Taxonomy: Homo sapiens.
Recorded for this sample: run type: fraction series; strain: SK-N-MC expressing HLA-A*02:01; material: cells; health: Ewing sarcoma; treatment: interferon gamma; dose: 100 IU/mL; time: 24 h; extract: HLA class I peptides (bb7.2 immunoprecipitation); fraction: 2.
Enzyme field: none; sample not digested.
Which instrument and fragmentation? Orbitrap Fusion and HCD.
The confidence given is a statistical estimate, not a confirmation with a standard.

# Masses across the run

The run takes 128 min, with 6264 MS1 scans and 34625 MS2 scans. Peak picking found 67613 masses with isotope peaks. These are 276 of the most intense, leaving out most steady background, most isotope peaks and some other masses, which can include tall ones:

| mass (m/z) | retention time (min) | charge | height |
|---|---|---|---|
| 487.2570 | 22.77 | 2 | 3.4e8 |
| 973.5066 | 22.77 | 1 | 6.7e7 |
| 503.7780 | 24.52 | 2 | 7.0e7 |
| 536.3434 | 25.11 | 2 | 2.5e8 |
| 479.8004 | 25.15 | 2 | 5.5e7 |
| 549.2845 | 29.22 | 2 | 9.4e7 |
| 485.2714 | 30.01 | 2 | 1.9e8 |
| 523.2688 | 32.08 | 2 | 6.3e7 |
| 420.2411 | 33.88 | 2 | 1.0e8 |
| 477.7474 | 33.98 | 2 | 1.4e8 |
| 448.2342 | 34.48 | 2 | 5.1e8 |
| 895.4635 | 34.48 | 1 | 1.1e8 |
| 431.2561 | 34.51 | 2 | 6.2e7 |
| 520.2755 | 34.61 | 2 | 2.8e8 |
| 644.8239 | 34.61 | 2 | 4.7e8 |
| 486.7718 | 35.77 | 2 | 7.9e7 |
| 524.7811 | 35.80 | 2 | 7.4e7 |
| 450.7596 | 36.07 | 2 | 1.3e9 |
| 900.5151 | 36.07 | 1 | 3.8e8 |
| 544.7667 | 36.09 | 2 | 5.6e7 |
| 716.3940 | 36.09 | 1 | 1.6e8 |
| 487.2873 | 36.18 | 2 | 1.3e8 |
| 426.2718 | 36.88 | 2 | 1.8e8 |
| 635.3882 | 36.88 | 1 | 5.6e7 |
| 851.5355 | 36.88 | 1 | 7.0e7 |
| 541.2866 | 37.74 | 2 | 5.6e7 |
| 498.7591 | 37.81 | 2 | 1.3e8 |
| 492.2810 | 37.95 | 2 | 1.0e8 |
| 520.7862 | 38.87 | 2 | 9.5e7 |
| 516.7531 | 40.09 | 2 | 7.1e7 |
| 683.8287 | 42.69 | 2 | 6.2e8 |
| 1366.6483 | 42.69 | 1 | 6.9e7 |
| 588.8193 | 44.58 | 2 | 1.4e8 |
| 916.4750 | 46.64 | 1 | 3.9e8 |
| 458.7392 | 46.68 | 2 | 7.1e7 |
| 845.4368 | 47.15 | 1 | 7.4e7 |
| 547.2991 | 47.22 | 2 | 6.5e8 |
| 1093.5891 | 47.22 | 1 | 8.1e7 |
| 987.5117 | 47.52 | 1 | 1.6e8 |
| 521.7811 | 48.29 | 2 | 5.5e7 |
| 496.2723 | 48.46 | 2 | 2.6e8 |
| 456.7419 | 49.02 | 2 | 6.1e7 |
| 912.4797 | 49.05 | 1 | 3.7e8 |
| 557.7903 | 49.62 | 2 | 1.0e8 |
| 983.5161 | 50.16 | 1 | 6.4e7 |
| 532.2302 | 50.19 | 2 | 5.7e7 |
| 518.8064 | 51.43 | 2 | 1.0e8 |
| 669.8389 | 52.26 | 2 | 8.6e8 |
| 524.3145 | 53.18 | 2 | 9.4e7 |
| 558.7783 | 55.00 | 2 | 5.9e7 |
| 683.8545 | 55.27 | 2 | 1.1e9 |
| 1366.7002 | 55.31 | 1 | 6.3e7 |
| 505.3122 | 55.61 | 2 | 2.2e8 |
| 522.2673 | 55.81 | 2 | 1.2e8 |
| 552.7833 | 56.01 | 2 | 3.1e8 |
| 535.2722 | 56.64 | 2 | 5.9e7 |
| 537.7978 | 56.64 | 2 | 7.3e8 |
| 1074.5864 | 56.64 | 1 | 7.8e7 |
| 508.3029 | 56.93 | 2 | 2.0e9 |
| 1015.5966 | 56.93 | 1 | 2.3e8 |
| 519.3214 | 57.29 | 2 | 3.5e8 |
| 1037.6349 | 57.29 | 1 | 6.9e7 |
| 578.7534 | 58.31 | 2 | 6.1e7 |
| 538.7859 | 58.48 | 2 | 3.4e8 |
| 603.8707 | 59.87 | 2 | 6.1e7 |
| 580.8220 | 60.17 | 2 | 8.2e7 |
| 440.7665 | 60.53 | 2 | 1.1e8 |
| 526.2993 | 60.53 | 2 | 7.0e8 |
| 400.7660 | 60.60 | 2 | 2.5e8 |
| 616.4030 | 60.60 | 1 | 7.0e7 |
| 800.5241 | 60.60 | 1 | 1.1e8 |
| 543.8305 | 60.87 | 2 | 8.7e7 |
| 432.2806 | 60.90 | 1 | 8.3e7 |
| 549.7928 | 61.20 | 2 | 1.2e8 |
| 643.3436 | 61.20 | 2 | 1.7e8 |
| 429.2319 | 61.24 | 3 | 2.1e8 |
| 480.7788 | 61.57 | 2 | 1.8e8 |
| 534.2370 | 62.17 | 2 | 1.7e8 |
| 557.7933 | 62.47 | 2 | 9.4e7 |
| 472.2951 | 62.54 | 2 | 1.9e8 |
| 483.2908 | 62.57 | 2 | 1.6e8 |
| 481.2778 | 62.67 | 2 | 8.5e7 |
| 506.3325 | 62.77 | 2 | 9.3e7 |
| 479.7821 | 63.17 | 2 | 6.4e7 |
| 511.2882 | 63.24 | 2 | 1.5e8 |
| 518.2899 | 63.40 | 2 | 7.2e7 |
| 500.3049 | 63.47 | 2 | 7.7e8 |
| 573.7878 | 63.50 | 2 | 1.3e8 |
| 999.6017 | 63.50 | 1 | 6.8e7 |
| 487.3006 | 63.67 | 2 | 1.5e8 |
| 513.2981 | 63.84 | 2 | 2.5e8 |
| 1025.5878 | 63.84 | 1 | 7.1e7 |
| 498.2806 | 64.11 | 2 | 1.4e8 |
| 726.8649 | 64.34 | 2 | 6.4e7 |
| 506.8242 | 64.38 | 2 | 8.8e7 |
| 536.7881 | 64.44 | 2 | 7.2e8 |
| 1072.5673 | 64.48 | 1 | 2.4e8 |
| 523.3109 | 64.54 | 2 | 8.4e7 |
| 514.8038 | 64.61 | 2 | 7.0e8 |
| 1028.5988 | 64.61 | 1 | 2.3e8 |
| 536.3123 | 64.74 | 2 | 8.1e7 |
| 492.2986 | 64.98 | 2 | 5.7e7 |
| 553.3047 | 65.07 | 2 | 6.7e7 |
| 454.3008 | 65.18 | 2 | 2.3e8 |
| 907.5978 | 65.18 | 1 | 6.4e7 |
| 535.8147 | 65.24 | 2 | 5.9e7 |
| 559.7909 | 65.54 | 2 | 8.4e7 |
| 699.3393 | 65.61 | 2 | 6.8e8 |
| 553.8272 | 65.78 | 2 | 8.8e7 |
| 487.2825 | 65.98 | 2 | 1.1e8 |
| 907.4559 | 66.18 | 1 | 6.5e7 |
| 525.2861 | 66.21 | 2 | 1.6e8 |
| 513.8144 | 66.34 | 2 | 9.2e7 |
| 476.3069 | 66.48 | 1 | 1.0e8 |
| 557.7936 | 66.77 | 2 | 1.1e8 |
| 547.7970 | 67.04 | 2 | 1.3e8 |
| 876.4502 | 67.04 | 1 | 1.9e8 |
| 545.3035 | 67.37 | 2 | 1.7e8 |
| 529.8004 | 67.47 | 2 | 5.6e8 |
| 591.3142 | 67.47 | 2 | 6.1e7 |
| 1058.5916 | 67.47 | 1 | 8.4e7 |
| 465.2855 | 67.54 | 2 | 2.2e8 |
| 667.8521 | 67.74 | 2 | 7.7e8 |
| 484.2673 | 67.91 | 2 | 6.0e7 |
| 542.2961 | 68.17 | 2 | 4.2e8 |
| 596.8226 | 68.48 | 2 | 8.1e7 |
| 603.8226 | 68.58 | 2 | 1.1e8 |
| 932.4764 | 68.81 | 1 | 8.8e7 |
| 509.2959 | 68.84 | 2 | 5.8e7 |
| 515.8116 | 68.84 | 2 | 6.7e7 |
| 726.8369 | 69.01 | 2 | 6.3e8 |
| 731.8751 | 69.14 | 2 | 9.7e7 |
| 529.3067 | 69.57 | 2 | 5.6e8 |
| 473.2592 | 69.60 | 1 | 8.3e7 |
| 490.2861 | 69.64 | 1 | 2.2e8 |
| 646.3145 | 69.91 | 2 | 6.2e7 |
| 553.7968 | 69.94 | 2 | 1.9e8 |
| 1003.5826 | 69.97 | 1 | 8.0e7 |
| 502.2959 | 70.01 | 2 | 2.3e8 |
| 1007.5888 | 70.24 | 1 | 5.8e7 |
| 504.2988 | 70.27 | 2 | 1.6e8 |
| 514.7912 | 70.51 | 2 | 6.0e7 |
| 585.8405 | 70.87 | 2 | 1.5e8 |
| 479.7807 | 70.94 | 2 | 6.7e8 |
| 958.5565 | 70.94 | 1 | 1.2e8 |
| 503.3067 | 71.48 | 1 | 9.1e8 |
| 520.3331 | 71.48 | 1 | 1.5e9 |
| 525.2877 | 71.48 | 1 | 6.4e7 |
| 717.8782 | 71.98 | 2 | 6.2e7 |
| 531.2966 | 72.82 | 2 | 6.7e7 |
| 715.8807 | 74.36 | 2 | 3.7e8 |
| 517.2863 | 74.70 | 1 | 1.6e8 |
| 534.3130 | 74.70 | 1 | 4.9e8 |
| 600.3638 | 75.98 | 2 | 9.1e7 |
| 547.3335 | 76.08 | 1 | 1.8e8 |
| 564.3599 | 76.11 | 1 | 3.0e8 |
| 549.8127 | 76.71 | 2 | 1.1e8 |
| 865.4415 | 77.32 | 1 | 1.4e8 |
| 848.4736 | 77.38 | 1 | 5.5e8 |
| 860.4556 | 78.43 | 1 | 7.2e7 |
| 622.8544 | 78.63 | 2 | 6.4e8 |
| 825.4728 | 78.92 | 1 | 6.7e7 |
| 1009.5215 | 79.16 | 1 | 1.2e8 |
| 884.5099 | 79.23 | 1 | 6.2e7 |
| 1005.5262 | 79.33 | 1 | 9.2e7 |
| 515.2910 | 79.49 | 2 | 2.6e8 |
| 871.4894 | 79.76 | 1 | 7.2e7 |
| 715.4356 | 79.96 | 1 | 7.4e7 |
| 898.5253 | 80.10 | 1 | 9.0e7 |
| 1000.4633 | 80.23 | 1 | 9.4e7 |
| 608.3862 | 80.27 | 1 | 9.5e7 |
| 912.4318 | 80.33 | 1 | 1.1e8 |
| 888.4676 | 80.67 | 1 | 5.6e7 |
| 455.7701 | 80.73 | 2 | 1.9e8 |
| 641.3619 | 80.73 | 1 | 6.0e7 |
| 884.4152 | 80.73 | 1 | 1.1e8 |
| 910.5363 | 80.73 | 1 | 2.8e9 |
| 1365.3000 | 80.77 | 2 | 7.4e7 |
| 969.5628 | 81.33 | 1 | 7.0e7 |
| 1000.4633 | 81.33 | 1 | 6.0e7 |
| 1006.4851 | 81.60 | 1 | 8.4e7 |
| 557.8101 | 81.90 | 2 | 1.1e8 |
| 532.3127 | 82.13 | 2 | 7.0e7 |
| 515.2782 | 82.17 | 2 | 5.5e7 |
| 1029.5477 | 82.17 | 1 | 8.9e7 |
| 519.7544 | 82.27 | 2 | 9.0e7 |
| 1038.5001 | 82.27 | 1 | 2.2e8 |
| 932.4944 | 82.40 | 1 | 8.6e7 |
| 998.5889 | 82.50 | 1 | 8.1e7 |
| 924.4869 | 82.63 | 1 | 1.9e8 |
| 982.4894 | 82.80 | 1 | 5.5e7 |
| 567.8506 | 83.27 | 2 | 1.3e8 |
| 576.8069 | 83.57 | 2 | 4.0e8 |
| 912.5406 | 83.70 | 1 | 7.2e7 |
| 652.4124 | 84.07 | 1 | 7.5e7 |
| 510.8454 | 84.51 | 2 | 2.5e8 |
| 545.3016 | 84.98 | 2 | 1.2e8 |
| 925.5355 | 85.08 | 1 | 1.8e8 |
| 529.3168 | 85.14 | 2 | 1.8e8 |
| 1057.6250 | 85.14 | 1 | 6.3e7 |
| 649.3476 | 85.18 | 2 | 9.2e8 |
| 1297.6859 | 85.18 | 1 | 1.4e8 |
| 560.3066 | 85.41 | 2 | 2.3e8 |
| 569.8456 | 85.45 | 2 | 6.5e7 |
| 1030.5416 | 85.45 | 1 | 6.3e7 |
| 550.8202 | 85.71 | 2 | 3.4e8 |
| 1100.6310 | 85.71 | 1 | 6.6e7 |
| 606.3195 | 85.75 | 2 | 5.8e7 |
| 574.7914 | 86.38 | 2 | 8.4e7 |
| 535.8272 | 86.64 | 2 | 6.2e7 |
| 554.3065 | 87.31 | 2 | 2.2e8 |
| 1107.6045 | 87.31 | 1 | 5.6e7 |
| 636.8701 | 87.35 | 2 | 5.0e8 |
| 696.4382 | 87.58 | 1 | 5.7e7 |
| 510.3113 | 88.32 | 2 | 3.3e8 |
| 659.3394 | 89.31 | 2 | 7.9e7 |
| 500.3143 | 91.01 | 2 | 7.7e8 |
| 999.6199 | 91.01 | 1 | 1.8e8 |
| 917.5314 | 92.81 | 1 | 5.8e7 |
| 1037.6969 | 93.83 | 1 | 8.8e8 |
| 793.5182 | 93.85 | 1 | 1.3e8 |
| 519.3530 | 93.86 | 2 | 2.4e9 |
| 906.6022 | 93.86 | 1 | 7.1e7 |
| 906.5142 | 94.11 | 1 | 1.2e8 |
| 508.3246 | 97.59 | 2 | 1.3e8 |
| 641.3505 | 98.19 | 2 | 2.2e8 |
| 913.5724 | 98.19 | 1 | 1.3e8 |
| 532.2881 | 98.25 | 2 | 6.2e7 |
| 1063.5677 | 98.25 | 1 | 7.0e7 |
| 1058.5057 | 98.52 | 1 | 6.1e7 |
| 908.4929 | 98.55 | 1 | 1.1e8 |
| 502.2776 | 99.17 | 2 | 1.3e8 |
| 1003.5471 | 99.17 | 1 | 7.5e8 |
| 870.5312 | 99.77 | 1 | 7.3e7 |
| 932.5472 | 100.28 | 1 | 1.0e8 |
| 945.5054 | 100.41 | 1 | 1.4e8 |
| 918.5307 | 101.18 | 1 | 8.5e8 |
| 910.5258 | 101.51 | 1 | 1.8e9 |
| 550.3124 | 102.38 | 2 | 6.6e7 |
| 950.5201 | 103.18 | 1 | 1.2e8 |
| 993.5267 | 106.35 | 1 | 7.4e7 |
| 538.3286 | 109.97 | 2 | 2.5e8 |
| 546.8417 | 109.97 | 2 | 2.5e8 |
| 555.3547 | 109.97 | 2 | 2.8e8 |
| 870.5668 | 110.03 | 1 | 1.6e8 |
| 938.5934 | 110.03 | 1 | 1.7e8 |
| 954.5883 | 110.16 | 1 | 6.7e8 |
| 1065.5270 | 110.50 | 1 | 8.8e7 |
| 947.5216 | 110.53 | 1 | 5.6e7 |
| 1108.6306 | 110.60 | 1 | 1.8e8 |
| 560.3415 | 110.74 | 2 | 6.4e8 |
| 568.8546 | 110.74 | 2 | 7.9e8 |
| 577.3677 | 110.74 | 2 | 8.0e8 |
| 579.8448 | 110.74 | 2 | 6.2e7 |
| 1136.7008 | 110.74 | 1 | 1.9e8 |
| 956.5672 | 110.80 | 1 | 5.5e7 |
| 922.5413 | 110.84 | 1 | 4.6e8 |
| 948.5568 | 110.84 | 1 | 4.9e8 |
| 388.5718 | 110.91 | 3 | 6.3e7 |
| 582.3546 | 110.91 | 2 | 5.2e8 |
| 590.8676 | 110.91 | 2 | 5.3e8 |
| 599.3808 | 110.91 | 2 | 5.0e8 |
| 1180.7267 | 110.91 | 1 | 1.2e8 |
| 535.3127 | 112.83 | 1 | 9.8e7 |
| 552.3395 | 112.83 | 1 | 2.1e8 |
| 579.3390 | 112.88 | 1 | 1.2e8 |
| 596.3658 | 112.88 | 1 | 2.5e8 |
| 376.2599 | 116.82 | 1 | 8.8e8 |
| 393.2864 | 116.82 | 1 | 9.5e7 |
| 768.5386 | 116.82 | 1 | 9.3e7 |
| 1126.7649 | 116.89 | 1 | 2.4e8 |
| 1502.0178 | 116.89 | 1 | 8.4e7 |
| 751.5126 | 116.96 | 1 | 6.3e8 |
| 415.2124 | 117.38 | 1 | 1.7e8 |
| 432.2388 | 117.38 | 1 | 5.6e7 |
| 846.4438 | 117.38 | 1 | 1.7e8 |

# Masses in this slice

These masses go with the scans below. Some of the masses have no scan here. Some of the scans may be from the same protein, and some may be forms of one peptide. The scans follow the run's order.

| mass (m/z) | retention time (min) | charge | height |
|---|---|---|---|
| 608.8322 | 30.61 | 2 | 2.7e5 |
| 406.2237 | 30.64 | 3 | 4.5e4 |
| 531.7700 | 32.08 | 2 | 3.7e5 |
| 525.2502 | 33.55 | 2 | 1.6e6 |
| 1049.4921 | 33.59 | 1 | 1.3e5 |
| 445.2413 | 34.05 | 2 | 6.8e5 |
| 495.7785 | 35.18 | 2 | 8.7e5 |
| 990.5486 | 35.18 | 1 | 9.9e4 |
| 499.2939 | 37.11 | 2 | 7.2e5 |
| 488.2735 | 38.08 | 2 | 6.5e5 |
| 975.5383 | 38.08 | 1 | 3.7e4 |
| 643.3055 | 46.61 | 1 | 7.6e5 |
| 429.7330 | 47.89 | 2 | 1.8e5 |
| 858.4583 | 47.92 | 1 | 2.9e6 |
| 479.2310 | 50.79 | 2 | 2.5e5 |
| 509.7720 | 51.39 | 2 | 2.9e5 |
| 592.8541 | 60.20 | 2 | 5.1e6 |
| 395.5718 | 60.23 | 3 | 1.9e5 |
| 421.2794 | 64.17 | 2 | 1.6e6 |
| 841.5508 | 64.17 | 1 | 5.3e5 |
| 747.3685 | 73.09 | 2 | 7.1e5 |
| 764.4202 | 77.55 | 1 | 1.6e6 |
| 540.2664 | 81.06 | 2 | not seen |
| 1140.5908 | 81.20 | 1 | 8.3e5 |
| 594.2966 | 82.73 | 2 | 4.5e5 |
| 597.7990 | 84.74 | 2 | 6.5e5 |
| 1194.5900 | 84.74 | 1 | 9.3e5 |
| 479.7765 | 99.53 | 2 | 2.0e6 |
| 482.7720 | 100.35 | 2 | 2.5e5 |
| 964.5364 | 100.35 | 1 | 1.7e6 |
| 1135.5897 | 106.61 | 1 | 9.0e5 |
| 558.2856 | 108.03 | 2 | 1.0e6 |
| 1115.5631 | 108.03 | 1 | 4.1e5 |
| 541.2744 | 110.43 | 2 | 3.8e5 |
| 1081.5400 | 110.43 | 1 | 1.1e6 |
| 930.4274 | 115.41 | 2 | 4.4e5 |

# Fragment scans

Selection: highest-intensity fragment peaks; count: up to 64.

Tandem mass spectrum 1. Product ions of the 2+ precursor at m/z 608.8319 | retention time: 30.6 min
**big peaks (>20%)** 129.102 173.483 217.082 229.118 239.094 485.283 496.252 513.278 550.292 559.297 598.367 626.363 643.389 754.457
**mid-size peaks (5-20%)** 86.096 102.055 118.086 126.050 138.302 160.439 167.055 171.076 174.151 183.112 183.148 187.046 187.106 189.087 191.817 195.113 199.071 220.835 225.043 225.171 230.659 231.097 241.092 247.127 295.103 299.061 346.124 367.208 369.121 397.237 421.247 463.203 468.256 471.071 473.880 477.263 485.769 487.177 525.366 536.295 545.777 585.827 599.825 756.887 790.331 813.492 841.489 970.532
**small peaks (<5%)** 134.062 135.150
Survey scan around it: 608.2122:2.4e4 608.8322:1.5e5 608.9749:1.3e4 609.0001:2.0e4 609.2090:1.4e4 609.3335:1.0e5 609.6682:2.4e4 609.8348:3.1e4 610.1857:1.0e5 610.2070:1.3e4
Ion assignments: 118.086 y1+, 247.127 y2+, 463.203 y4+, 513.278 b4+, 626.363 b5+, 754.457 b6+, 841.489 b7+, 421.247 b7++, 970.532 b8+, 485.769 b8++, 550.292 b9++, 229.118 y2-H2O+, 367.208 b3-NH3+, 496.252 b4-NH3+, 485.283 a4+, 598.367 a5+, 813.492 a7+, 599.825 prec-H2O++, 189.087 SE-CO internal, 199.071 SE-H2O internal, 217.082 SE internal, 346.124 SEE internal, 86.096 Imm-L/I, 102.055 Imm-E
Sequence: RINEIKSEEV (very strong)
From: ATP-dependent RNA helicase A (DHX9, Q08211)

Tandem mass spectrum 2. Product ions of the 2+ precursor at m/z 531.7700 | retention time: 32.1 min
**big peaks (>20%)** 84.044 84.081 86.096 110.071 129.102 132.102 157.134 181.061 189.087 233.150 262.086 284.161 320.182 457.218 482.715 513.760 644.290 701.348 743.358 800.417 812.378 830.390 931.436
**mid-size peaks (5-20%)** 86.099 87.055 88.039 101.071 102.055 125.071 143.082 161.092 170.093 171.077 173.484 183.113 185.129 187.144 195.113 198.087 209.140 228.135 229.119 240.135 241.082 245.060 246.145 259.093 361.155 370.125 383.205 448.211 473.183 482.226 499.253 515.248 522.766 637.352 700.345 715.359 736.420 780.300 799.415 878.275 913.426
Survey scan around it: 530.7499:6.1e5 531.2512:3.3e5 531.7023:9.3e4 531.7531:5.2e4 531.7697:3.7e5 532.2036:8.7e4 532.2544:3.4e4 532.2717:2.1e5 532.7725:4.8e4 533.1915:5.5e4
Ion assignments: 132.102 y1+, 233.150 y2+, 320.182 y3+, 515.248 b4+, 644.290 b5+, 743.358 b6+, 830.390 b7+, 931.436 b8+, 240.135 b2-NH3+, 812.378 b7-H2O+, 913.426 b8-H2O+, 457.218 b8-H2O++, 715.359 a6+, 522.766 prec-H2O++, 84.044 Imm-E-H2O, 84.081 Imm-K-NH3, 86.096 Imm-L/I, 101.071 Imm-Q, 102.055 Imm-E
Sequence: KQEEEVSTL (very strong)
From: Max-like protein X (MLX, Q9UH92)

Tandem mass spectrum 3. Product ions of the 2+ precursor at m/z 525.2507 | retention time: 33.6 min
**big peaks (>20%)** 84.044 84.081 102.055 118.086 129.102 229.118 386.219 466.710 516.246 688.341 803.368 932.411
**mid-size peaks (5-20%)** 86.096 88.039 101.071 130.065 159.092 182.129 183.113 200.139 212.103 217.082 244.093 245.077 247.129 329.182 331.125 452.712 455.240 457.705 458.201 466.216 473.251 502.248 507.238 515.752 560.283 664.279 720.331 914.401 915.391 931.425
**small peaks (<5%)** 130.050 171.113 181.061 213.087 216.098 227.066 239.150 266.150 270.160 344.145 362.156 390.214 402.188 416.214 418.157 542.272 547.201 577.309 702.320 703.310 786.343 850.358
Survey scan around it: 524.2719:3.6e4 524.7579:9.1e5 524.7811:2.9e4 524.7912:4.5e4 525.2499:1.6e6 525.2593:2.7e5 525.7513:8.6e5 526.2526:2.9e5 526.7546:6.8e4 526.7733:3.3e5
Ion assignments: 118.086 y1+, 247.129 y2+, 362.156 y3+, 664.279 y6+, 850.358 y7+, 200.139 b2+, 386.219 b3+, 473.251 b4+, 560.283 b5+, 688.341 b6+, 803.368 b7+, 402.188 b7++, 932.411 b8+, 466.710 b8++, 229.118 y2-H2O+, 344.145 y3-H2O+, 182.129 b2-H2O+, 183.113 b2-NH3+, 455.240 b4-H2O+, 542.272 b5-H2O+, 786.343 b7-NH3+, 914.401 b8-H2O+, 915.391 b8-NH3+, 457.705 b8-H2O++, 458.201 b8-NH3++, 516.246 prec-H2O++, 216.098 SQ internal, 217.082 DE-CO internal, 227.066 DE-H2O internal, 244.093 QD internal, 245.077 DE internal, 331.125 SQD internal, 418.157 SSQD internal, 84.044 Imm-E-H2O, 84.081 Imm-K-NH3, 88.039 Imm-D, 101.071 Imm-Q, 102.055 Imm-E, 159.092 Imm-W
Sequence: KAWSSQDEV (very strong)
From: Pleckstrin homology domain-containing family G member 3 (PLEKHG3, A1L390)

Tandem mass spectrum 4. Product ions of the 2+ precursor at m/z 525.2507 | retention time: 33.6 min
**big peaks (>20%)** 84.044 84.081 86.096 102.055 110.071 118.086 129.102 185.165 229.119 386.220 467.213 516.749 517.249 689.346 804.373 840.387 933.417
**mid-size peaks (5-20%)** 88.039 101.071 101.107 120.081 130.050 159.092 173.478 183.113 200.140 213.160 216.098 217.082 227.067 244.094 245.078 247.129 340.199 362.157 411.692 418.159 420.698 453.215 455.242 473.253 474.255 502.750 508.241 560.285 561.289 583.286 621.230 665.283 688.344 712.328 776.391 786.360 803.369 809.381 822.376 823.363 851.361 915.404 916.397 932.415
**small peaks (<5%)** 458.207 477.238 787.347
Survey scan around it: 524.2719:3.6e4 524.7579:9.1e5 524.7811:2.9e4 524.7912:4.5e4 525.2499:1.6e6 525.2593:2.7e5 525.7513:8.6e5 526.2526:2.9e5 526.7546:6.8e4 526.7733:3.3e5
The same precursor as scan 3 and at about the same time. Shared peaks include that scan's b4+, b5+, b6+, b7+, b8+, y1+, y2+ and y3+.
Ion assignments: 118.086 y1+, 247.129 y2+, 362.157 y3+, 200.140 b2+, 386.220 b3+, 473.253 b4+, 560.285 b5+, 688.344 b6+, 803.369 b7+, 932.415 b8+, 229.119 y2-H2O+, 183.113 b2-NH3+, 455.242 b4-H2O+, 101.107 a1+, 418.159 SSQD internal, 84.044 Imm-E-H2O, 84.081 Imm-K-NH3, 88.039 Imm-D, 101.071 Imm-Q, 102.055 Imm-E, 159.092 Imm-W
Sequence: KAWSSQDEV (very strong)
From: Pleckstrin homology domain-containing family G member 3 (PLEKHG3, A1L390)

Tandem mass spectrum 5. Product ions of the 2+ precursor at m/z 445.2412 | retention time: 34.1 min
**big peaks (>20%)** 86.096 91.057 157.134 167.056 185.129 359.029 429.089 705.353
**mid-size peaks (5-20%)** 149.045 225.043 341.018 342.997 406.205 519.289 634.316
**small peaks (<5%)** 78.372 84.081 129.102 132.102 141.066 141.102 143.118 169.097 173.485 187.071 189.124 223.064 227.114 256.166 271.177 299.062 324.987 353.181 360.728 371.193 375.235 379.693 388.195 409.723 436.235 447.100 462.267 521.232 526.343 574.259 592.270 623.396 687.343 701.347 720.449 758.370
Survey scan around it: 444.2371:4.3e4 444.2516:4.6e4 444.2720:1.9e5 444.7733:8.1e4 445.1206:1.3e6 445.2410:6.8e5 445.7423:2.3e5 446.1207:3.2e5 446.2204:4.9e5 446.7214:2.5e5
Ion assignments: 132.102 y1+, 375.235 y3+, 462.267 y4+, 519.289 y5+, 634.316 y6+, 705.353 y7+, 353.181 y7++, 409.723 y8++, 185.129 b2+, 256.166 b3+, 371.193 b4+, 379.693 b8++, 271.177 y2-NH3+, 687.343 y7-H2O+, 157.134 a2+, 436.235 prec-H2O++, 388.195 GSSR internal, 86.096 Imm-L/I
Sequence: ALADGSSRL (very strong)
From: Testis-expressed protein 10 (TEX10, Q9NXF1)

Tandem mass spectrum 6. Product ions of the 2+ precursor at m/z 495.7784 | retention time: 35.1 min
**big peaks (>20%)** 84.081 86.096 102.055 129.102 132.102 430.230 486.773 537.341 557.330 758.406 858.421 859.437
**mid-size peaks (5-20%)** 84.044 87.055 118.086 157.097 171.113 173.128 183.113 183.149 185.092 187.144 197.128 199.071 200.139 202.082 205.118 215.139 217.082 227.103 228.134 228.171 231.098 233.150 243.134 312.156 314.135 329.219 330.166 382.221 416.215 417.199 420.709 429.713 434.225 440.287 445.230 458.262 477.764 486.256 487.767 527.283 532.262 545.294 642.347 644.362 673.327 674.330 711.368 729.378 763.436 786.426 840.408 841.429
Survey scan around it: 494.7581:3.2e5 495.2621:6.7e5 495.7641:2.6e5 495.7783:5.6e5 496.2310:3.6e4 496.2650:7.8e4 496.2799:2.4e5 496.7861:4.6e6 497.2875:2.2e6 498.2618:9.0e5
Ion assignments: 132.102 y1+, 233.150 y2+, 434.225 y4+, 228.171 b2+, 329.219 b3+, 458.262 b4+, 557.330 b5+, 644.362 b6+, 758.406 b7+, 430.230 b8++, 215.139 y2-H2O+, 330.166 y3-NH3+, 416.215 y4-H2O+, 417.199 y4-NH3+, 486.773 prec-H2O++, 202.082 SN internal, 231.098 TE internal, 84.044 Imm-E-H2O, 84.081 Imm-K-NH3, 86.096 Imm-L/I, 87.055 Imm-N, 102.055 Imm-E
Sequence: KVTEVSNTL (very strong)
From: EMILIN-3 (EMILIN3, Q9NT22)
Likely also present: KISESPSEI, 2+, precursor 495.26. Ions: 445.230 y4+, 532.262 y5+, 545.294 b5+, 642.347 b6+, 729.378 b7+, 858.421 b8+

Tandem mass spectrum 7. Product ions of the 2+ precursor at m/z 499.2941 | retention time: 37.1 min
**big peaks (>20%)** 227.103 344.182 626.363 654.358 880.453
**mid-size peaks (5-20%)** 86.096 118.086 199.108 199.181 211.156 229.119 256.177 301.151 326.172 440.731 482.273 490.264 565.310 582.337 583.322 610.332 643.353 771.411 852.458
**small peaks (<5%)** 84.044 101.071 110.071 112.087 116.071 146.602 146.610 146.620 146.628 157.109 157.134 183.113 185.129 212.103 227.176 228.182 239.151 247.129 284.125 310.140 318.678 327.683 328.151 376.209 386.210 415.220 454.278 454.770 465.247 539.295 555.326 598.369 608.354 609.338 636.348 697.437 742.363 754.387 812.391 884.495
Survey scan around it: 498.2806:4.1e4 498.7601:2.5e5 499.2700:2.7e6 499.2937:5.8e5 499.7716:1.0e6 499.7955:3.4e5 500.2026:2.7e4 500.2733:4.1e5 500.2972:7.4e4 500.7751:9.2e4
Ion assignments: 116.071 y1+, 301.151 y3+, 643.353 y6+, 771.411 y7+, 386.210 y7++, 884.495 y8+, 227.176 b2+, 598.369 b5+, 697.437 b6+, 212.103 y2-H2O+, 284.125 y3-NH3+, 754.387 y7-NH3+, 199.181 a2+, 84.044 Imm-Q-NH3, 86.096 Imm-L/I, 101.071 Imm-Q, 112.087 Imm-R-NH3
Sequence: ILQRSVANP (strong)
From: Nuclear pore complex protein Nup88 (NUP88, Q99567)
Likely also present: RVPETAPEV, 2+, precursor 499.27. Ions: 118.086 y1+, 247.129 y2+, 256.177 b2+, 344.182 y3+, 415.220 y4+, 482.273 b4+, 583.322 b5+, 654.358 b6+, 742.363 y7+, 880.453 b8+

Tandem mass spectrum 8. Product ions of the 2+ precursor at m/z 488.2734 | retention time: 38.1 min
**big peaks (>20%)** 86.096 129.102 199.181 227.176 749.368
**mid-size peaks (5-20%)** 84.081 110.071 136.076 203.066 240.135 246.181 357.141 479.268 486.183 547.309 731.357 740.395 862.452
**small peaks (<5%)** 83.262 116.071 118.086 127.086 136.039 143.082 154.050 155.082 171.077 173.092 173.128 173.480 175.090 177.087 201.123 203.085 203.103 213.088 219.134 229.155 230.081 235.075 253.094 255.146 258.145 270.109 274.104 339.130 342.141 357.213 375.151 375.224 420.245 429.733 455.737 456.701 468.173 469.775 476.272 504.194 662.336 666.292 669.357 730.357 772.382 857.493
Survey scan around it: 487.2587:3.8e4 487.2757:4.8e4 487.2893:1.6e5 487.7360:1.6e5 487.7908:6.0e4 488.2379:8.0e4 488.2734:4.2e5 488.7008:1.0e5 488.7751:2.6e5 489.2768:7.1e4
Ion assignments: 118.086 y1+, 246.181 y2+, 375.224 y3+, 476.272 y4+, 547.309 y5+, 662.336 y6+, 749.368 y7+, 862.452 y8+, 227.176 b2+, 730.357 b7+, 429.733 b8++, 229.155 y2-NH3+, 357.213 y3-H2O+, 731.357 y7-H2O+, 199.181 a2+, 479.268 prec-H2O++, 155.082 AT-H2O internal, 173.092 AT internal, 173.128 IS-CO internal, 201.123 IS internal, 203.066 SD internal, 240.135 EK-H2O internal, 258.145 EK internal, 274.104 SDA internal, 375.151 SDAT internal, 84.081 Imm-K-NH3, 86.096 Imm-L/I
Sequence: LISDATEKV (very strong)
From: Centrosome-associated protein 350 (CEP350, Q5VT06)

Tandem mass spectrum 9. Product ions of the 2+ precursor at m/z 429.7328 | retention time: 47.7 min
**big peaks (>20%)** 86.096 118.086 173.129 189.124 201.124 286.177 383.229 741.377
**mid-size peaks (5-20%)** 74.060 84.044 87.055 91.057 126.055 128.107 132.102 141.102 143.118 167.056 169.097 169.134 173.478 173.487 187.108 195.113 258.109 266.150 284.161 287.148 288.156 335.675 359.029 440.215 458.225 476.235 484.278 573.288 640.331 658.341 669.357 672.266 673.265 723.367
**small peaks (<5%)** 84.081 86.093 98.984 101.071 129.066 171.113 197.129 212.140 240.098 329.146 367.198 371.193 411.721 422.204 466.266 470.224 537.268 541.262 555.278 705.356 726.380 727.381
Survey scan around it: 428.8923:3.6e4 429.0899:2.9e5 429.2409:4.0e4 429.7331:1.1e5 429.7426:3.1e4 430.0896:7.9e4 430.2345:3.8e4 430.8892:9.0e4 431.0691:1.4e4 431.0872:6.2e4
Ion assignments: 118.086 y1+, 189.124 y2+, 286.177 y3+, 383.229 y4+, 484.278 y5+, 658.341 y7+, 201.124 b2+, 288.156 b3+, 476.235 b5+, 573.288 b6+, 741.377 b8+, 171.113 y2-H2O+, 466.266 y5-H2O+, 640.331 y7-H2O+, 458.225 b5-H2O+, 555.278 b6-H2O+, 723.367 b8-H2O+, 173.129 a2+, 141.102 PA-CO internal, 169.097 PA internal, 195.113 PP internal, 266.150 PPA internal, 367.198 TPPA internal, 74.060 Imm-T, 86.096 Imm-L/I
Sequence: SISSTPPAV (very strong)
From: Golgi reassembly-stacking protein 2 (GORASP2, Q9H8Y8)

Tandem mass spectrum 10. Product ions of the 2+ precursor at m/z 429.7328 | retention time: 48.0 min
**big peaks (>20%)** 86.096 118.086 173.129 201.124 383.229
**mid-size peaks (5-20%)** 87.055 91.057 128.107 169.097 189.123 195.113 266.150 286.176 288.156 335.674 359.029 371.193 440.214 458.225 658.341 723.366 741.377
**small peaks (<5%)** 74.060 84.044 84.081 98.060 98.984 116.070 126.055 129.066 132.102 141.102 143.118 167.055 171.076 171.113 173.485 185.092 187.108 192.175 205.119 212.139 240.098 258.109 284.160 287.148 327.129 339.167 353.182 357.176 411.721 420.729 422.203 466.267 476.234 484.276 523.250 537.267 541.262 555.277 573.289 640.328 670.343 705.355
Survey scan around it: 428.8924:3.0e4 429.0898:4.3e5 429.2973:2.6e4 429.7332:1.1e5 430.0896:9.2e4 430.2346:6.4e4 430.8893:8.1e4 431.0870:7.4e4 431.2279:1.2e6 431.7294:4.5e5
Same precursor as scan 9 and at about the same time. Shared peaks include that scan's b6+, b8+, y1+, y2+, y3+, y4+, y5+ and y7+.
Ion assignments: 118.086 y1+, 189.123 y2+, 286.176 y3+, 383.229 y4+, 484.276 y5+, 658.341 y7+, 201.124 b2+, 288.156 b3+, 476.234 b5+, 573.289 b6+, 670.343 b7+, 741.377 b8+, 171.113 y2-H2O+, 466.267 y5-H2O+, 640.328 y7-H2O+, 357.176 b4-H2O+, 458.225 b5-H2O+, 555.277 b6-H2O+, 723.366 b8-H2O+, 173.129 a2+, 420.729 prec-H2O++, 141.102 PA-CO internal, 169.097 PA internal, 195.113 PP internal, 266.150 PPA internal, 74.060 Imm-T, 86.096 Imm-L/I
Sequence: SISSTPPAV (very strong)
From: Golgi reassembly-stacking protein 2 (GORASP2, Q9H8Y8)

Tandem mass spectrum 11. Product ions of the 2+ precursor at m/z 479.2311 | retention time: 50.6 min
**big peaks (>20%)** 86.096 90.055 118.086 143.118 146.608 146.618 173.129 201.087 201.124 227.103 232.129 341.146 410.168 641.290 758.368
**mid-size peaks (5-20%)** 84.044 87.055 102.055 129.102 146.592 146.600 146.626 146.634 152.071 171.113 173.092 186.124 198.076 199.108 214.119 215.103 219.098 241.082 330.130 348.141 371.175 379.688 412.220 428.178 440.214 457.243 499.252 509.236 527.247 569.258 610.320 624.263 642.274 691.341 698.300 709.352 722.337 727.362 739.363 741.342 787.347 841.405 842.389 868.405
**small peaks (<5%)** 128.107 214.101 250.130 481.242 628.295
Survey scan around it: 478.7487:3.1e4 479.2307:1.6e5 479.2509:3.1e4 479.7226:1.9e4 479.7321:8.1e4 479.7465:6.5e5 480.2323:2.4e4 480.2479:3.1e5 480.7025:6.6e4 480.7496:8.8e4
Ion assignments: 90.055 y1+, 219.098 y2+, 348.141 y3+, 787.347 y7+, 171.113 b2+, 610.320 b6+, 739.363 b7+, 868.405 b8+, 201.087 y2-H2O+, 330.130 y3-H2O+, 722.337 b7-NH3+, 143.118 a2+, 341.146 PEN internal, 440.214 PENV internal, 569.258 PENVE internal, 698.300 PENVEE internal, 84.044 Imm-E-H2O, 86.096 Imm-L/I, 87.055 Imm-N, 102.055 Imm-E
Sequence: GLPENVEEA (very strong)
From: Vigilin (HDLBP, Q00341)

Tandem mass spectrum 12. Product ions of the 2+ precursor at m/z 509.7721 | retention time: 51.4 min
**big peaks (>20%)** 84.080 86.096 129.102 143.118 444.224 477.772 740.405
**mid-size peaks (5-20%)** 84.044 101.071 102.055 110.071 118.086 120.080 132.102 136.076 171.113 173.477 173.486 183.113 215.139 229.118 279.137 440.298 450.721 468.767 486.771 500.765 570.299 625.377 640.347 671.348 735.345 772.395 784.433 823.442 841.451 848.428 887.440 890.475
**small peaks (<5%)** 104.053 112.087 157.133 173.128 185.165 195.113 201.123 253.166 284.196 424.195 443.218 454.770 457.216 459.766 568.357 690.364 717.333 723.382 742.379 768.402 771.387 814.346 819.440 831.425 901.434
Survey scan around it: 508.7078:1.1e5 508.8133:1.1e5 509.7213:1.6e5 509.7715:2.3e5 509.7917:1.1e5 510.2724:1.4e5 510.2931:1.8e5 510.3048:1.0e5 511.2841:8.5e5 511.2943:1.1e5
Ion assignments: 132.102 y1+, 279.137 y2+, 735.345 y6+, 848.428 y7+, 171.113 b2+, 284.196 b3+, 440.298 b4+, 568.357 b5+, 625.377 b6+, 740.405 b7+, 887.440 b8+, 444.224 b8++, 215.139 y2-CH4SO+, 671.348 y6-CH4SO+, 717.333 y6-H2O+, 784.433 y7-CH4SO+, 723.382 b7-NH3+, 823.442 b8-CH4SO+, 143.118 a2+, 477.772 prec-CH4SO++, 500.765 prec-H2O++, 457.216 RQGD internal, 84.044 Imm-Q-NH3, 86.096 Imm-L/I, 101.071 Imm-Q, 104.053 Imm-M, 112.087 Imm-R-NH3
Sequence: GLLRQGDM[+15.9949]L (very strong)
From: Actin-related protein 2/3 complex subunit 5-like protein (ARPC5L, Q9BPX5)

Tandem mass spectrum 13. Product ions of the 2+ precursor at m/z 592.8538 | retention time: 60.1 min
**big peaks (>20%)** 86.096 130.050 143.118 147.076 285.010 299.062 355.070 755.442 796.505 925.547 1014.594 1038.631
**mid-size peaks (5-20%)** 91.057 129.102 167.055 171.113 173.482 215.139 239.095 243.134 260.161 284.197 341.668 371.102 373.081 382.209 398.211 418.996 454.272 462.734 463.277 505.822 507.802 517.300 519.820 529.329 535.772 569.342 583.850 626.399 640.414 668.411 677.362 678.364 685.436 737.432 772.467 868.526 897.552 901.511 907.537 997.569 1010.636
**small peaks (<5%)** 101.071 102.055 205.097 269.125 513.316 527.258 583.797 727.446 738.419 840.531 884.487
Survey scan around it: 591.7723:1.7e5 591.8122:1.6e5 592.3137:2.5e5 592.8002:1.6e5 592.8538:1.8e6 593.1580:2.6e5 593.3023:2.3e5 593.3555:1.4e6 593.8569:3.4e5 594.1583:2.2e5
Ion assignments: 147.076 y1+, 260.161 y2+, 517.300 y4+, 772.467 y6+, 901.511 y7+, 1014.594 y8+, 507.802 y8++, 171.113 b2+, 284.197 b3+, 569.342 b5+, 668.411 b6+, 796.505 b7+, 925.547 b8+, 463.277 b8++, 1038.631 b9+, 519.820 b9++, 130.050 y1-NH3+, 243.134 y2-NH3+, 755.442 y6-NH3+, 884.487 y7-NH3+, 997.569 y8-NH3+, 907.537 b8-H2O+, 454.272 b8-H2O++, 143.118 a2+, 640.414 a6+, 897.552 a8+, 1010.636 a9+, 583.850 prec-H2O++, 513.316 ERVK internal, 86.096 Imm-L/I, 101.071 Imm-Q, 102.055 Imm-E
Sequence: GLLERVKELQ (very strong)
From: Vigilin (HDLBP, Q00341)

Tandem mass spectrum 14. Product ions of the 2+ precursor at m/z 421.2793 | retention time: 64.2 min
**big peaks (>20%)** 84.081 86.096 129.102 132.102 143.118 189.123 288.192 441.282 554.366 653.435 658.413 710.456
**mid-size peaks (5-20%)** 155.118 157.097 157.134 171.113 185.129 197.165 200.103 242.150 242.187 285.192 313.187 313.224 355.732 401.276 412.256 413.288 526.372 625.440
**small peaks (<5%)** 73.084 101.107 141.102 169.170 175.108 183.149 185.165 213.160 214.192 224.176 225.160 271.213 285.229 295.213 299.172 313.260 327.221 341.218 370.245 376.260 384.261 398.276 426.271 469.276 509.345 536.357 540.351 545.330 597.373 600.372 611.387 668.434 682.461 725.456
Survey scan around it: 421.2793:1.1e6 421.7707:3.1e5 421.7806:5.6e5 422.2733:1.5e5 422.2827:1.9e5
Ion assignments: 132.102 y1+, 189.123 y2+, 600.372 y7+, 242.187 b2+, 313.224 b3+, 370.245 b4+, 653.435 b7+, 327.221 b7++, 710.456 b8+, 355.732 b8++, 171.113 y2-H2O+, 242.150 y3-H2O+, 224.176 b2-H2O+, 225.160 b2-NH3+, 295.213 b3-H2O+, 101.107 a1+, 214.192 a2+, 285.229 a3+, 625.440 a7+, 682.461 a8+, 129.102 GV-CO internal, 157.097 GV internal, 157.134 IA-CO internal, 185.129 IA internal, 185.165 VI-CO internal, 213.160 VI internal, 341.218 IAGV internal, 84.081 Imm-K-NH3, 86.096 Imm-L/I
Sequence: KIAGVIAGI (strong)
From: Receptor-type tyrosine-protein phosphatase mu (PTPRM, P28827)

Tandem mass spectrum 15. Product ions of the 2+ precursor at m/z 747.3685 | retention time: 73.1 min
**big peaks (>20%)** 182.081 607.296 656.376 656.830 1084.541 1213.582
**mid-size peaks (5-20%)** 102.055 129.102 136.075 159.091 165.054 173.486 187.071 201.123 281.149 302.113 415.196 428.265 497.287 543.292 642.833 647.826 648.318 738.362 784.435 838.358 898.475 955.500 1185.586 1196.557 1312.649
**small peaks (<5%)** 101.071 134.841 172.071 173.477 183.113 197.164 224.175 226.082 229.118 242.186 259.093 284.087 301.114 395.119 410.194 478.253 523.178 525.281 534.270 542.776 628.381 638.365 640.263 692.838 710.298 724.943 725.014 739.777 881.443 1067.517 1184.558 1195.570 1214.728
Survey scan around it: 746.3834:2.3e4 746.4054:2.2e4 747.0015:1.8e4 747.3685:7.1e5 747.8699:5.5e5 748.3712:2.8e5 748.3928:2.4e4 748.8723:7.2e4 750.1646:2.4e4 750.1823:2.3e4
Ion assignments: 182.081 y1+, 281.149 y2+, 410.194 y3+, 710.298 y6+, 838.358 y7+, 242.186 b2+, 428.265 b3+, 543.292 b4+, 656.376 b5+, 784.435 b6+, 898.475 b7+, 955.500 b8+, 478.253 b8++, 1084.541 b9+, 542.776 b9++, 1213.582 b10+, 607.296 b10++, 1312.649 b11+, 656.830 b11++, 224.175 b2-H2O+, 525.281 b4-H2O+, 638.365 b5-H2O+, 881.443 b7-NH3+, 1067.517 b9-NH3+, 1195.570 b10-H2O+, 1196.557 b10-NH3+, 647.826 b11-H2O++, 648.318 b11-NH3++, 628.381 a5+, 1185.586 a10+, 738.362 prec-H2O++, 172.071 NG internal, 187.071 GE internal, 201.123 DI-CO internal, 229.118 DI internal, 259.093 EE internal, 301.114 NGE internal, 302.113 WD internal, 415.196 LWD internal, 101.071 Imm-Q, 102.055 Imm-E, 136.075 Imm-Y, 159.091 Imm-W
Sequence: KLWDIQNGEEVY (very strong)
From: Dynein assembly factor with WD repeat domains 1 (DAW1, Q8N136)

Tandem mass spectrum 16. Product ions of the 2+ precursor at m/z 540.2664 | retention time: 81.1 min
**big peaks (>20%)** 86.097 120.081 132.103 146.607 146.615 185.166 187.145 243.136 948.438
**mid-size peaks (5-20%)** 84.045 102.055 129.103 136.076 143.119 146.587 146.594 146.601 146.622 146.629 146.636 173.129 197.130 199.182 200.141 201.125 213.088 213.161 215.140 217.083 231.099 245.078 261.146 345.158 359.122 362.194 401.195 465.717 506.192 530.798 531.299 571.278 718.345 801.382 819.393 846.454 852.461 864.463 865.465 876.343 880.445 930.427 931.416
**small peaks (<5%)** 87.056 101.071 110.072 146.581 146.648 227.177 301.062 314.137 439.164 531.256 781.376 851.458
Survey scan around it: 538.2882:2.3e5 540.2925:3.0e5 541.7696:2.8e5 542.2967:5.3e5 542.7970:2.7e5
Ion assignments: 132.103 y1+, 261.146 y2+, 362.194 y3+, 213.161 b2+, 571.278 b5+, 718.345 b6+, 819.393 b7+, 948.438 b8+, 243.136 y2-H2O+, 801.382 b7-H2O+, 930.427 b8-H2O+, 931.416 b8-NH3+, 185.166 a2+, 213.088 TE-H2O internal, 217.083 DE-CO internal, 231.099 TE internal, 245.078 DE internal, 359.122 DEN internal, 506.192 DENF internal, 84.045 Imm-E-H2O, 86.097 Imm-L/I, 87.056 Imm-N, 102.055 Imm-E, 120.081 Imm-F
Sequence: LVDENFTEL (very strong)
From: Ubiquitin-conjugating enzyme E2 K (UBE2K, P61086)

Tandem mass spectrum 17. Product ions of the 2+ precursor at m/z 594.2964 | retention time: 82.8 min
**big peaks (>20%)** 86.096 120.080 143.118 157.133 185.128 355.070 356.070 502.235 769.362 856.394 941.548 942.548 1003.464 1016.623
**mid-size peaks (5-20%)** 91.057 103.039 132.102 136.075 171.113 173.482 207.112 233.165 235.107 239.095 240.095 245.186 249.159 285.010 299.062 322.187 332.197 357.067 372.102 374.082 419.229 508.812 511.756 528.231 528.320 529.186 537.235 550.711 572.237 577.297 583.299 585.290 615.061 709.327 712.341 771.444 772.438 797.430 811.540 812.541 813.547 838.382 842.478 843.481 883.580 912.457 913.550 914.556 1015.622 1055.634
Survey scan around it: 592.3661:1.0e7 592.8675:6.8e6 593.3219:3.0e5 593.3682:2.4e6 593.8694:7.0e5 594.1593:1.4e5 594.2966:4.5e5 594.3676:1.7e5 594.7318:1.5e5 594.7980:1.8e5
Ion assignments: 322.187 y2+, 583.299 y4+, 712.341 y5+, 769.362 y6+, 856.394 y7+, 1003.464 y8+, 502.235 y8++, 185.128 b2+, 332.197 b3+, 419.229 b4+, 511.756 b9++, 838.382 y7-H2O+, 157.133 a2+, 585.290 prec-H2O++, 207.112 FS-CO internal, 235.107 FS internal, 86.096 Imm-L/I, 120.080 Imm-F
Sequence: ALFSGENFRF (very strong)
From: Nuclear factor related to kappa-B-binding protein (NFRKB, Q6P4R8)

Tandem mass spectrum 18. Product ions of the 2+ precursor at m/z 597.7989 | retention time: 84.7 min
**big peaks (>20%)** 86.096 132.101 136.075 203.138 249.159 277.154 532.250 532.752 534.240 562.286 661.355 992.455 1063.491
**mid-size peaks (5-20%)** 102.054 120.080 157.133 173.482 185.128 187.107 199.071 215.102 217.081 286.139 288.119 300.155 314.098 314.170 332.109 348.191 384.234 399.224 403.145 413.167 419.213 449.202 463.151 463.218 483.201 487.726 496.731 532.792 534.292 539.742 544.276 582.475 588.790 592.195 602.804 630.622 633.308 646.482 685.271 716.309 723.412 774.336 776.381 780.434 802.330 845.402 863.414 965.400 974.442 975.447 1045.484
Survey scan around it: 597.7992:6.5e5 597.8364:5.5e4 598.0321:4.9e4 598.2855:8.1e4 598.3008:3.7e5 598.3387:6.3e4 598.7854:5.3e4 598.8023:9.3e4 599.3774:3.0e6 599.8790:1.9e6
Ion assignments: 132.101 y1+, 203.138 y2+, 419.213 y4+, 534.240 y5+, 633.308 y6+, 277.154 b2+, 348.191 b3+, 463.218 b4+, 562.286 b5+, 661.355 b6+, 776.381 b7+, 863.414 b8+, 992.455 b9+, 1063.491 b10+, 185.128 y2-H2O+, 314.170 y3-H2O+, 544.276 b5-H2O+, 845.402 b8-H2O+, 974.442 b9-H2O+, 1045.484 b10-H2O+, 249.159 a2+, 534.292 a5+, 588.790 prec-H2O++, 187.107 DV-CO internal, 199.071 SE-H2O internal, 215.102 DV internal, 217.081 SE internal, 286.139 ADV internal, 288.119 SEA internal, 300.155 LAD internal, 314.098 DSE-H2O internal, 332.109 DSE internal, 399.224 LADV internal, 403.145 DSEA internal, 86.096 Imm-L/I, 102.054 Imm-E, 136.075 Imm-Y
Sequence: YLADVVDSEAL (very strong)
From: Vigilin (HDLBP, Q00341)

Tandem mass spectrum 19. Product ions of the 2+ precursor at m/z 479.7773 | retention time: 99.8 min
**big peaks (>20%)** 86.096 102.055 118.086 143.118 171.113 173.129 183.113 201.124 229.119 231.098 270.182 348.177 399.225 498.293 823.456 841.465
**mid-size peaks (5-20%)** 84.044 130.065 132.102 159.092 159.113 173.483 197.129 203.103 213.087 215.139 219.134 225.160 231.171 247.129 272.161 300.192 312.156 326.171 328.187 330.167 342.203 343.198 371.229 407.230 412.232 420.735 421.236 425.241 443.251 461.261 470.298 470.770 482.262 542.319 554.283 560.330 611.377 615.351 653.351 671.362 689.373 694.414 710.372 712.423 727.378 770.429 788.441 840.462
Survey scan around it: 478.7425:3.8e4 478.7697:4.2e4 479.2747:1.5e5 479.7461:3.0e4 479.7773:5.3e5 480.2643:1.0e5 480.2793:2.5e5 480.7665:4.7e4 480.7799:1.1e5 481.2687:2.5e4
Ion assignments: 118.086 y1+, 247.129 y2+, 348.177 y3+, 461.261 y4+, 560.330 y5+, 689.373 y6+, 788.441 y7+, 171.113 b2+, 270.182 b3+, 399.225 b4+, 498.293 b5+, 611.377 b6+, 712.423 b7+, 841.465 b8+, 229.119 y2-H2O+, 330.167 y3-H2O+, 443.251 y4-H2O+, 542.319 y5-H2O+, 671.362 y6-H2O+, 770.429 y7-H2O+, 694.414 b7-H2O+, 823.456 b8-H2O+, 143.118 a2+, 371.229 a4+, 470.298 a5+, 470.770 prec-H2O++, 197.129 LT-H2O internal, 203.103 TE-CO internal, 213.087 TE-H2O internal, 215.139 LT internal, 231.098 TE internal, 328.187 VEV internal, 342.203 IVE internal, 84.044 Imm-E-H2O, 86.096 Imm-L/I, 102.055 Imm-E
Sequence: GIVEVLTEV (very strong)
From: E3 ubiquitin-protein ligase MIB2 (MIB2, Q96AX9)
Likely also present: SLAAPTWLV, 2+, precursor 479.27. Ions: 201.124 b2+, 231.171 y2+, 272.161 b3+, 343.198 b4+, 615.351 y5+, 727.378 b7+, 840.462 b8+

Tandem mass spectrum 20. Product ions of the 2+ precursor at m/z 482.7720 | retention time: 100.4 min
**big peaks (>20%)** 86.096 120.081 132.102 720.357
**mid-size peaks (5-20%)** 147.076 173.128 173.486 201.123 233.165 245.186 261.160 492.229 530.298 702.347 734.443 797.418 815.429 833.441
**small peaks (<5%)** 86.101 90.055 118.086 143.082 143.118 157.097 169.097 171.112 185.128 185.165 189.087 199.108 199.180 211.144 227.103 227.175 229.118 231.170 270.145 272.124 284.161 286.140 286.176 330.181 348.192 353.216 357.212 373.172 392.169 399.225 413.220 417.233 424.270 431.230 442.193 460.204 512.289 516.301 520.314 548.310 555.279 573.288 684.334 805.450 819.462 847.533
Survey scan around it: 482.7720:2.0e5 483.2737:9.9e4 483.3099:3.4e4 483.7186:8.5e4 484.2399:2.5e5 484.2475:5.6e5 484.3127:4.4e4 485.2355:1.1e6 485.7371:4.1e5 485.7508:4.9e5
Ion assignments: 132.102 y1+, 245.186 y2+, 417.233 y4+, 516.301 y5+, 261.160 b2+, 348.192 b3+, 548.310 b5+, 720.357 b7+, 833.441 b8+, 227.175 y2-H2O+, 399.225 y4-H2O+, 330.181 b3-H2O+, 431.230 b4-H2O+, 530.298 b5-H2O+, 702.347 b7-H2O+, 815.429 b8-H2O+, 233.165 a2+, 520.314 a5+, 805.450 a8+, 157.097 VG internal, 173.128 LS-CO internal, 189.087 ST internal, 201.123 LS internal, 229.118 DL internal, 272.124 VGD internal, 286.140 GDL internal, 373.172 TVGD internal, 86.096 Imm-L/I, 120.081 Imm-F
Sequence: FLSTVGDLL (strong)
From: Serine beta-lactamase-like protein LACTB, mitochondrial (LACTB, P83111)

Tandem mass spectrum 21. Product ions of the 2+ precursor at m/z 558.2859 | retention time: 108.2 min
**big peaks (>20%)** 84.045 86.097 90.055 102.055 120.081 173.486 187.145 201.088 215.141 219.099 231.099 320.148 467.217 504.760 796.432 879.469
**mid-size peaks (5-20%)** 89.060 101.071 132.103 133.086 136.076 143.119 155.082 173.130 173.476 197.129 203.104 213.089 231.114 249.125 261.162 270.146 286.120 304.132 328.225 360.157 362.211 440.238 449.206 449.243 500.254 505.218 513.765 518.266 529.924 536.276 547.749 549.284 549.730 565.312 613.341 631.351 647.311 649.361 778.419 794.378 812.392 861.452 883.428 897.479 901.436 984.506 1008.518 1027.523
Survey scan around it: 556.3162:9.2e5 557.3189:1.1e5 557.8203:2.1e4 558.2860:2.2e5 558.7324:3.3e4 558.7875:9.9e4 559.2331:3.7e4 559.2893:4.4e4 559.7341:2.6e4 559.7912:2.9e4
Ion assignments: 90.055 y1+, 219.099 y2+, 320.148 y3+, 467.217 y4+, 901.436 y8+, 215.141 b2+, 362.211 b3+, 449.243 b4+, 536.276 b5+, 649.361 b6+, 796.432 b7+, 897.479 b8+, 201.088 y2-H2O+, 449.206 y4-H2O+, 883.428 y8-H2O+, 197.129 b2-H2O+, 518.266 b5-H2O+, 631.351 b6-H2O+, 778.419 b7-H2O+, 879.469 b8-H2O+, 1008.518 b9-H2O+, 187.145 a2+, 549.284 prec-H2O++, 203.104 TE-CO internal, 213.089 TE-H2O internal, 231.099 TE internal, 231.114 FT-H2O internal, 249.125 FT internal, 261.162 LF internal, 84.045 Imm-E-H2O, 86.097 Imm-L/I, 102.055 Imm-E, 120.081 Imm-F
Sequence: TLFSSIFTEA (very strong)
From: Lymphocyte antigen 96 (LY96, Q9Y6Y9)

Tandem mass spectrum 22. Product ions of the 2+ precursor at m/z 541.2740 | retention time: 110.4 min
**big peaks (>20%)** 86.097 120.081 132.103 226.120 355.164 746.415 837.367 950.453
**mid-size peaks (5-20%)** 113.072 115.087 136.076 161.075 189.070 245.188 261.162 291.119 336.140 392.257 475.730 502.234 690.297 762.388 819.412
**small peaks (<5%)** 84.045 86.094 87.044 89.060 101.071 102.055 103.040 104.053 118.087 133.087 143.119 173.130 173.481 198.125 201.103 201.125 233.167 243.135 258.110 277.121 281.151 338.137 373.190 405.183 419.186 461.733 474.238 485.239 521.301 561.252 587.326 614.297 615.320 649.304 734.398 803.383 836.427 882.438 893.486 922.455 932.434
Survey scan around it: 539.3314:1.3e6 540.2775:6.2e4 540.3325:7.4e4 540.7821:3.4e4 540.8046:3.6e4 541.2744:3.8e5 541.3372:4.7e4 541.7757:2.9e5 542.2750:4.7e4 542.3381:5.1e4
Ion assignments: 132.103 y1+, 245.188 y2+, 392.257 y3+, 521.301 y4+, 746.415 y6+, 893.486 y7+, 189.070 b2+, 336.140 b3+, 561.252 b5+, 690.297 b6+, 837.367 b7+, 950.453 b8+, 932.434 b8-H2O+, 161.075 a2+, 922.455 a8+, 198.125 PQ-CO internal, 226.120 PQ internal, 233.167 FI-CO internal, 258.110 QE internal, 261.162 FI internal, 277.121 EF internal, 355.164 PQE internal, 373.190 FPQ internal, 405.183 QEF internal, 502.234 FPQE internal, 615.320 PQEFI internal, 84.045 Imm-E-H2O, 86.097 Imm-L/I, 101.071 Imm-Q, 102.055 Imm-E, 104.053 Imm-M, 120.081 Imm-F
Sequence: GMFPQEFII (very strong)
From: Intraflagellar transport protein 25 homolog (IFT25, Q9Y547)

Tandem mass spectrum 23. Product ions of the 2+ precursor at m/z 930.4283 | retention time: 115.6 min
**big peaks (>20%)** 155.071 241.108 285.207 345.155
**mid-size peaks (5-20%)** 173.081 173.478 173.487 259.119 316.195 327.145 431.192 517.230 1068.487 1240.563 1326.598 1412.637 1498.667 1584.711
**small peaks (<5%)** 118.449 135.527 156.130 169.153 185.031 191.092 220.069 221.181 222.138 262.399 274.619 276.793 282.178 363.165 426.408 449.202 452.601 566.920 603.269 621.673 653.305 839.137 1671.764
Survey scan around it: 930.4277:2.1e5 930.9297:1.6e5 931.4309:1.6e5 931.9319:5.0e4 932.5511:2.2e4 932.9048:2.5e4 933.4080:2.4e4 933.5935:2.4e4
Ion assignments: none
Sequence: unassigned

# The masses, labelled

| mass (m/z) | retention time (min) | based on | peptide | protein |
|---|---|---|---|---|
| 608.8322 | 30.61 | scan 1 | RINEIKSEEV | DHX9 |
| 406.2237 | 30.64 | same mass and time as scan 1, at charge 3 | RINEIKSEEV | DHX9 |
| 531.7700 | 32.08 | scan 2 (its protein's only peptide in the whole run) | KQEEEVSTL | MLX (rests on one peptide) |
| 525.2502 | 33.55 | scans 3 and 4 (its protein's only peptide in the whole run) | KAWSSQDEV | PLEKHG3 (rests on one peptide) |
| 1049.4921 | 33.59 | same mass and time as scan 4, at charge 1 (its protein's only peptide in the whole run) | KAWSSQDEV | PLEKHG3 (rests on one peptide) |
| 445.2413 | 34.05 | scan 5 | ALADGSSRL | TEX10 |
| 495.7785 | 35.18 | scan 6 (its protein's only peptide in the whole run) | KVTEVSNTL | EMILIN3 (rests on one peptide) |
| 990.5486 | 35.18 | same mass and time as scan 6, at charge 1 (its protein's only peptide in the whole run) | KVTEVSNTL | EMILIN3 (rests on one peptide) |
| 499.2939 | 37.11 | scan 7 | ILQRSVANP | NUP88 |
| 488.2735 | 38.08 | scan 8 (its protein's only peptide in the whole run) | LISDATEKV | CEP350 (rests on one peptide) |
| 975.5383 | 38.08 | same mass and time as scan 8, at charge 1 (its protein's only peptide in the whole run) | LISDATEKV | CEP350 (rests on one peptide) |
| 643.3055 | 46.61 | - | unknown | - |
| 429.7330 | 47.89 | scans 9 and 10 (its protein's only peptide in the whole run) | SISSTPPAV | GORASP2 (rests on one peptide) |
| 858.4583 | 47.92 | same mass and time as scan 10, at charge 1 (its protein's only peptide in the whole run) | SISSTPPAV | GORASP2 (rests on one peptide) |
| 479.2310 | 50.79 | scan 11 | GLPENVEEA | HDLBP |
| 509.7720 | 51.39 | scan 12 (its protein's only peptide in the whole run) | GLLRQGDM[+15.9949]L | ARPC5L (rests on one peptide) |
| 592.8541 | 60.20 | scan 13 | GLLERVKELQ | HDLBP |
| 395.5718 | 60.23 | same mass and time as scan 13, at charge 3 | GLLERVKELQ | HDLBP |
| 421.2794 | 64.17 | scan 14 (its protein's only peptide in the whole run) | KIAGVIAGI | PTPRM (rests on one peptide) |
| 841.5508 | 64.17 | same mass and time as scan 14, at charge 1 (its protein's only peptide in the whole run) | KIAGVIAGI | PTPRM (rests on one peptide) |
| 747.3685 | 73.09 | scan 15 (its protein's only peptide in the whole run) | KLWDIQNGEEVY | DAW1 (rests on one peptide) |
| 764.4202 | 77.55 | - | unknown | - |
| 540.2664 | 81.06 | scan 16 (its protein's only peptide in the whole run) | LVDENFTEL | UBE2K (rests on one peptide) |
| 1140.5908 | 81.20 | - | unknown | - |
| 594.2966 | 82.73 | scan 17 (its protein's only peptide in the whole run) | ALFSGENFRF | NFRKB (rests on one peptide) |
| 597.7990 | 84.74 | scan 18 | YLADVVDSEAL | HDLBP |
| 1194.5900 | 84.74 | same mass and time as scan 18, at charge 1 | YLADVVDSEAL | HDLBP |
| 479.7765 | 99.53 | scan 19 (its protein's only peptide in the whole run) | GIVEVLTEV | MIB2 (rests on one peptide) |
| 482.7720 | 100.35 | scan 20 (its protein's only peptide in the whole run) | FLSTVGDLL | LACTB (rests on one peptide) |
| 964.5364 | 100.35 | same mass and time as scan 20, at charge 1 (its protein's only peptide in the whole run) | FLSTVGDLL | LACTB (rests on one peptide) |
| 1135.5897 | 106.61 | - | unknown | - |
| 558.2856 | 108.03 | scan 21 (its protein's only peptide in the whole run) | TLFSSIFTEA | LY96 (rests on one peptide) |
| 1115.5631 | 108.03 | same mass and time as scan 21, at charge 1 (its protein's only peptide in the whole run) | TLFSSIFTEA | LY96 (rests on one peptide) |
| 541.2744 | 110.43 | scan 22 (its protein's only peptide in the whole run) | GMFPQEFII | IFT25 (rests on one peptide) |
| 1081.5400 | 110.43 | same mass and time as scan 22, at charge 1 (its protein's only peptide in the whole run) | GMFPQEFII | IFT25 (rests on one peptide) |
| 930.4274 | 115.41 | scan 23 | unknown | - |

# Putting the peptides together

- Scans 11, 13 and 18: 3 peptides of Vigilin (HDLBP, Q00341). These scans cover residues 1033-1042, 1178-1186 and 1197-1207 of its 1268 residues.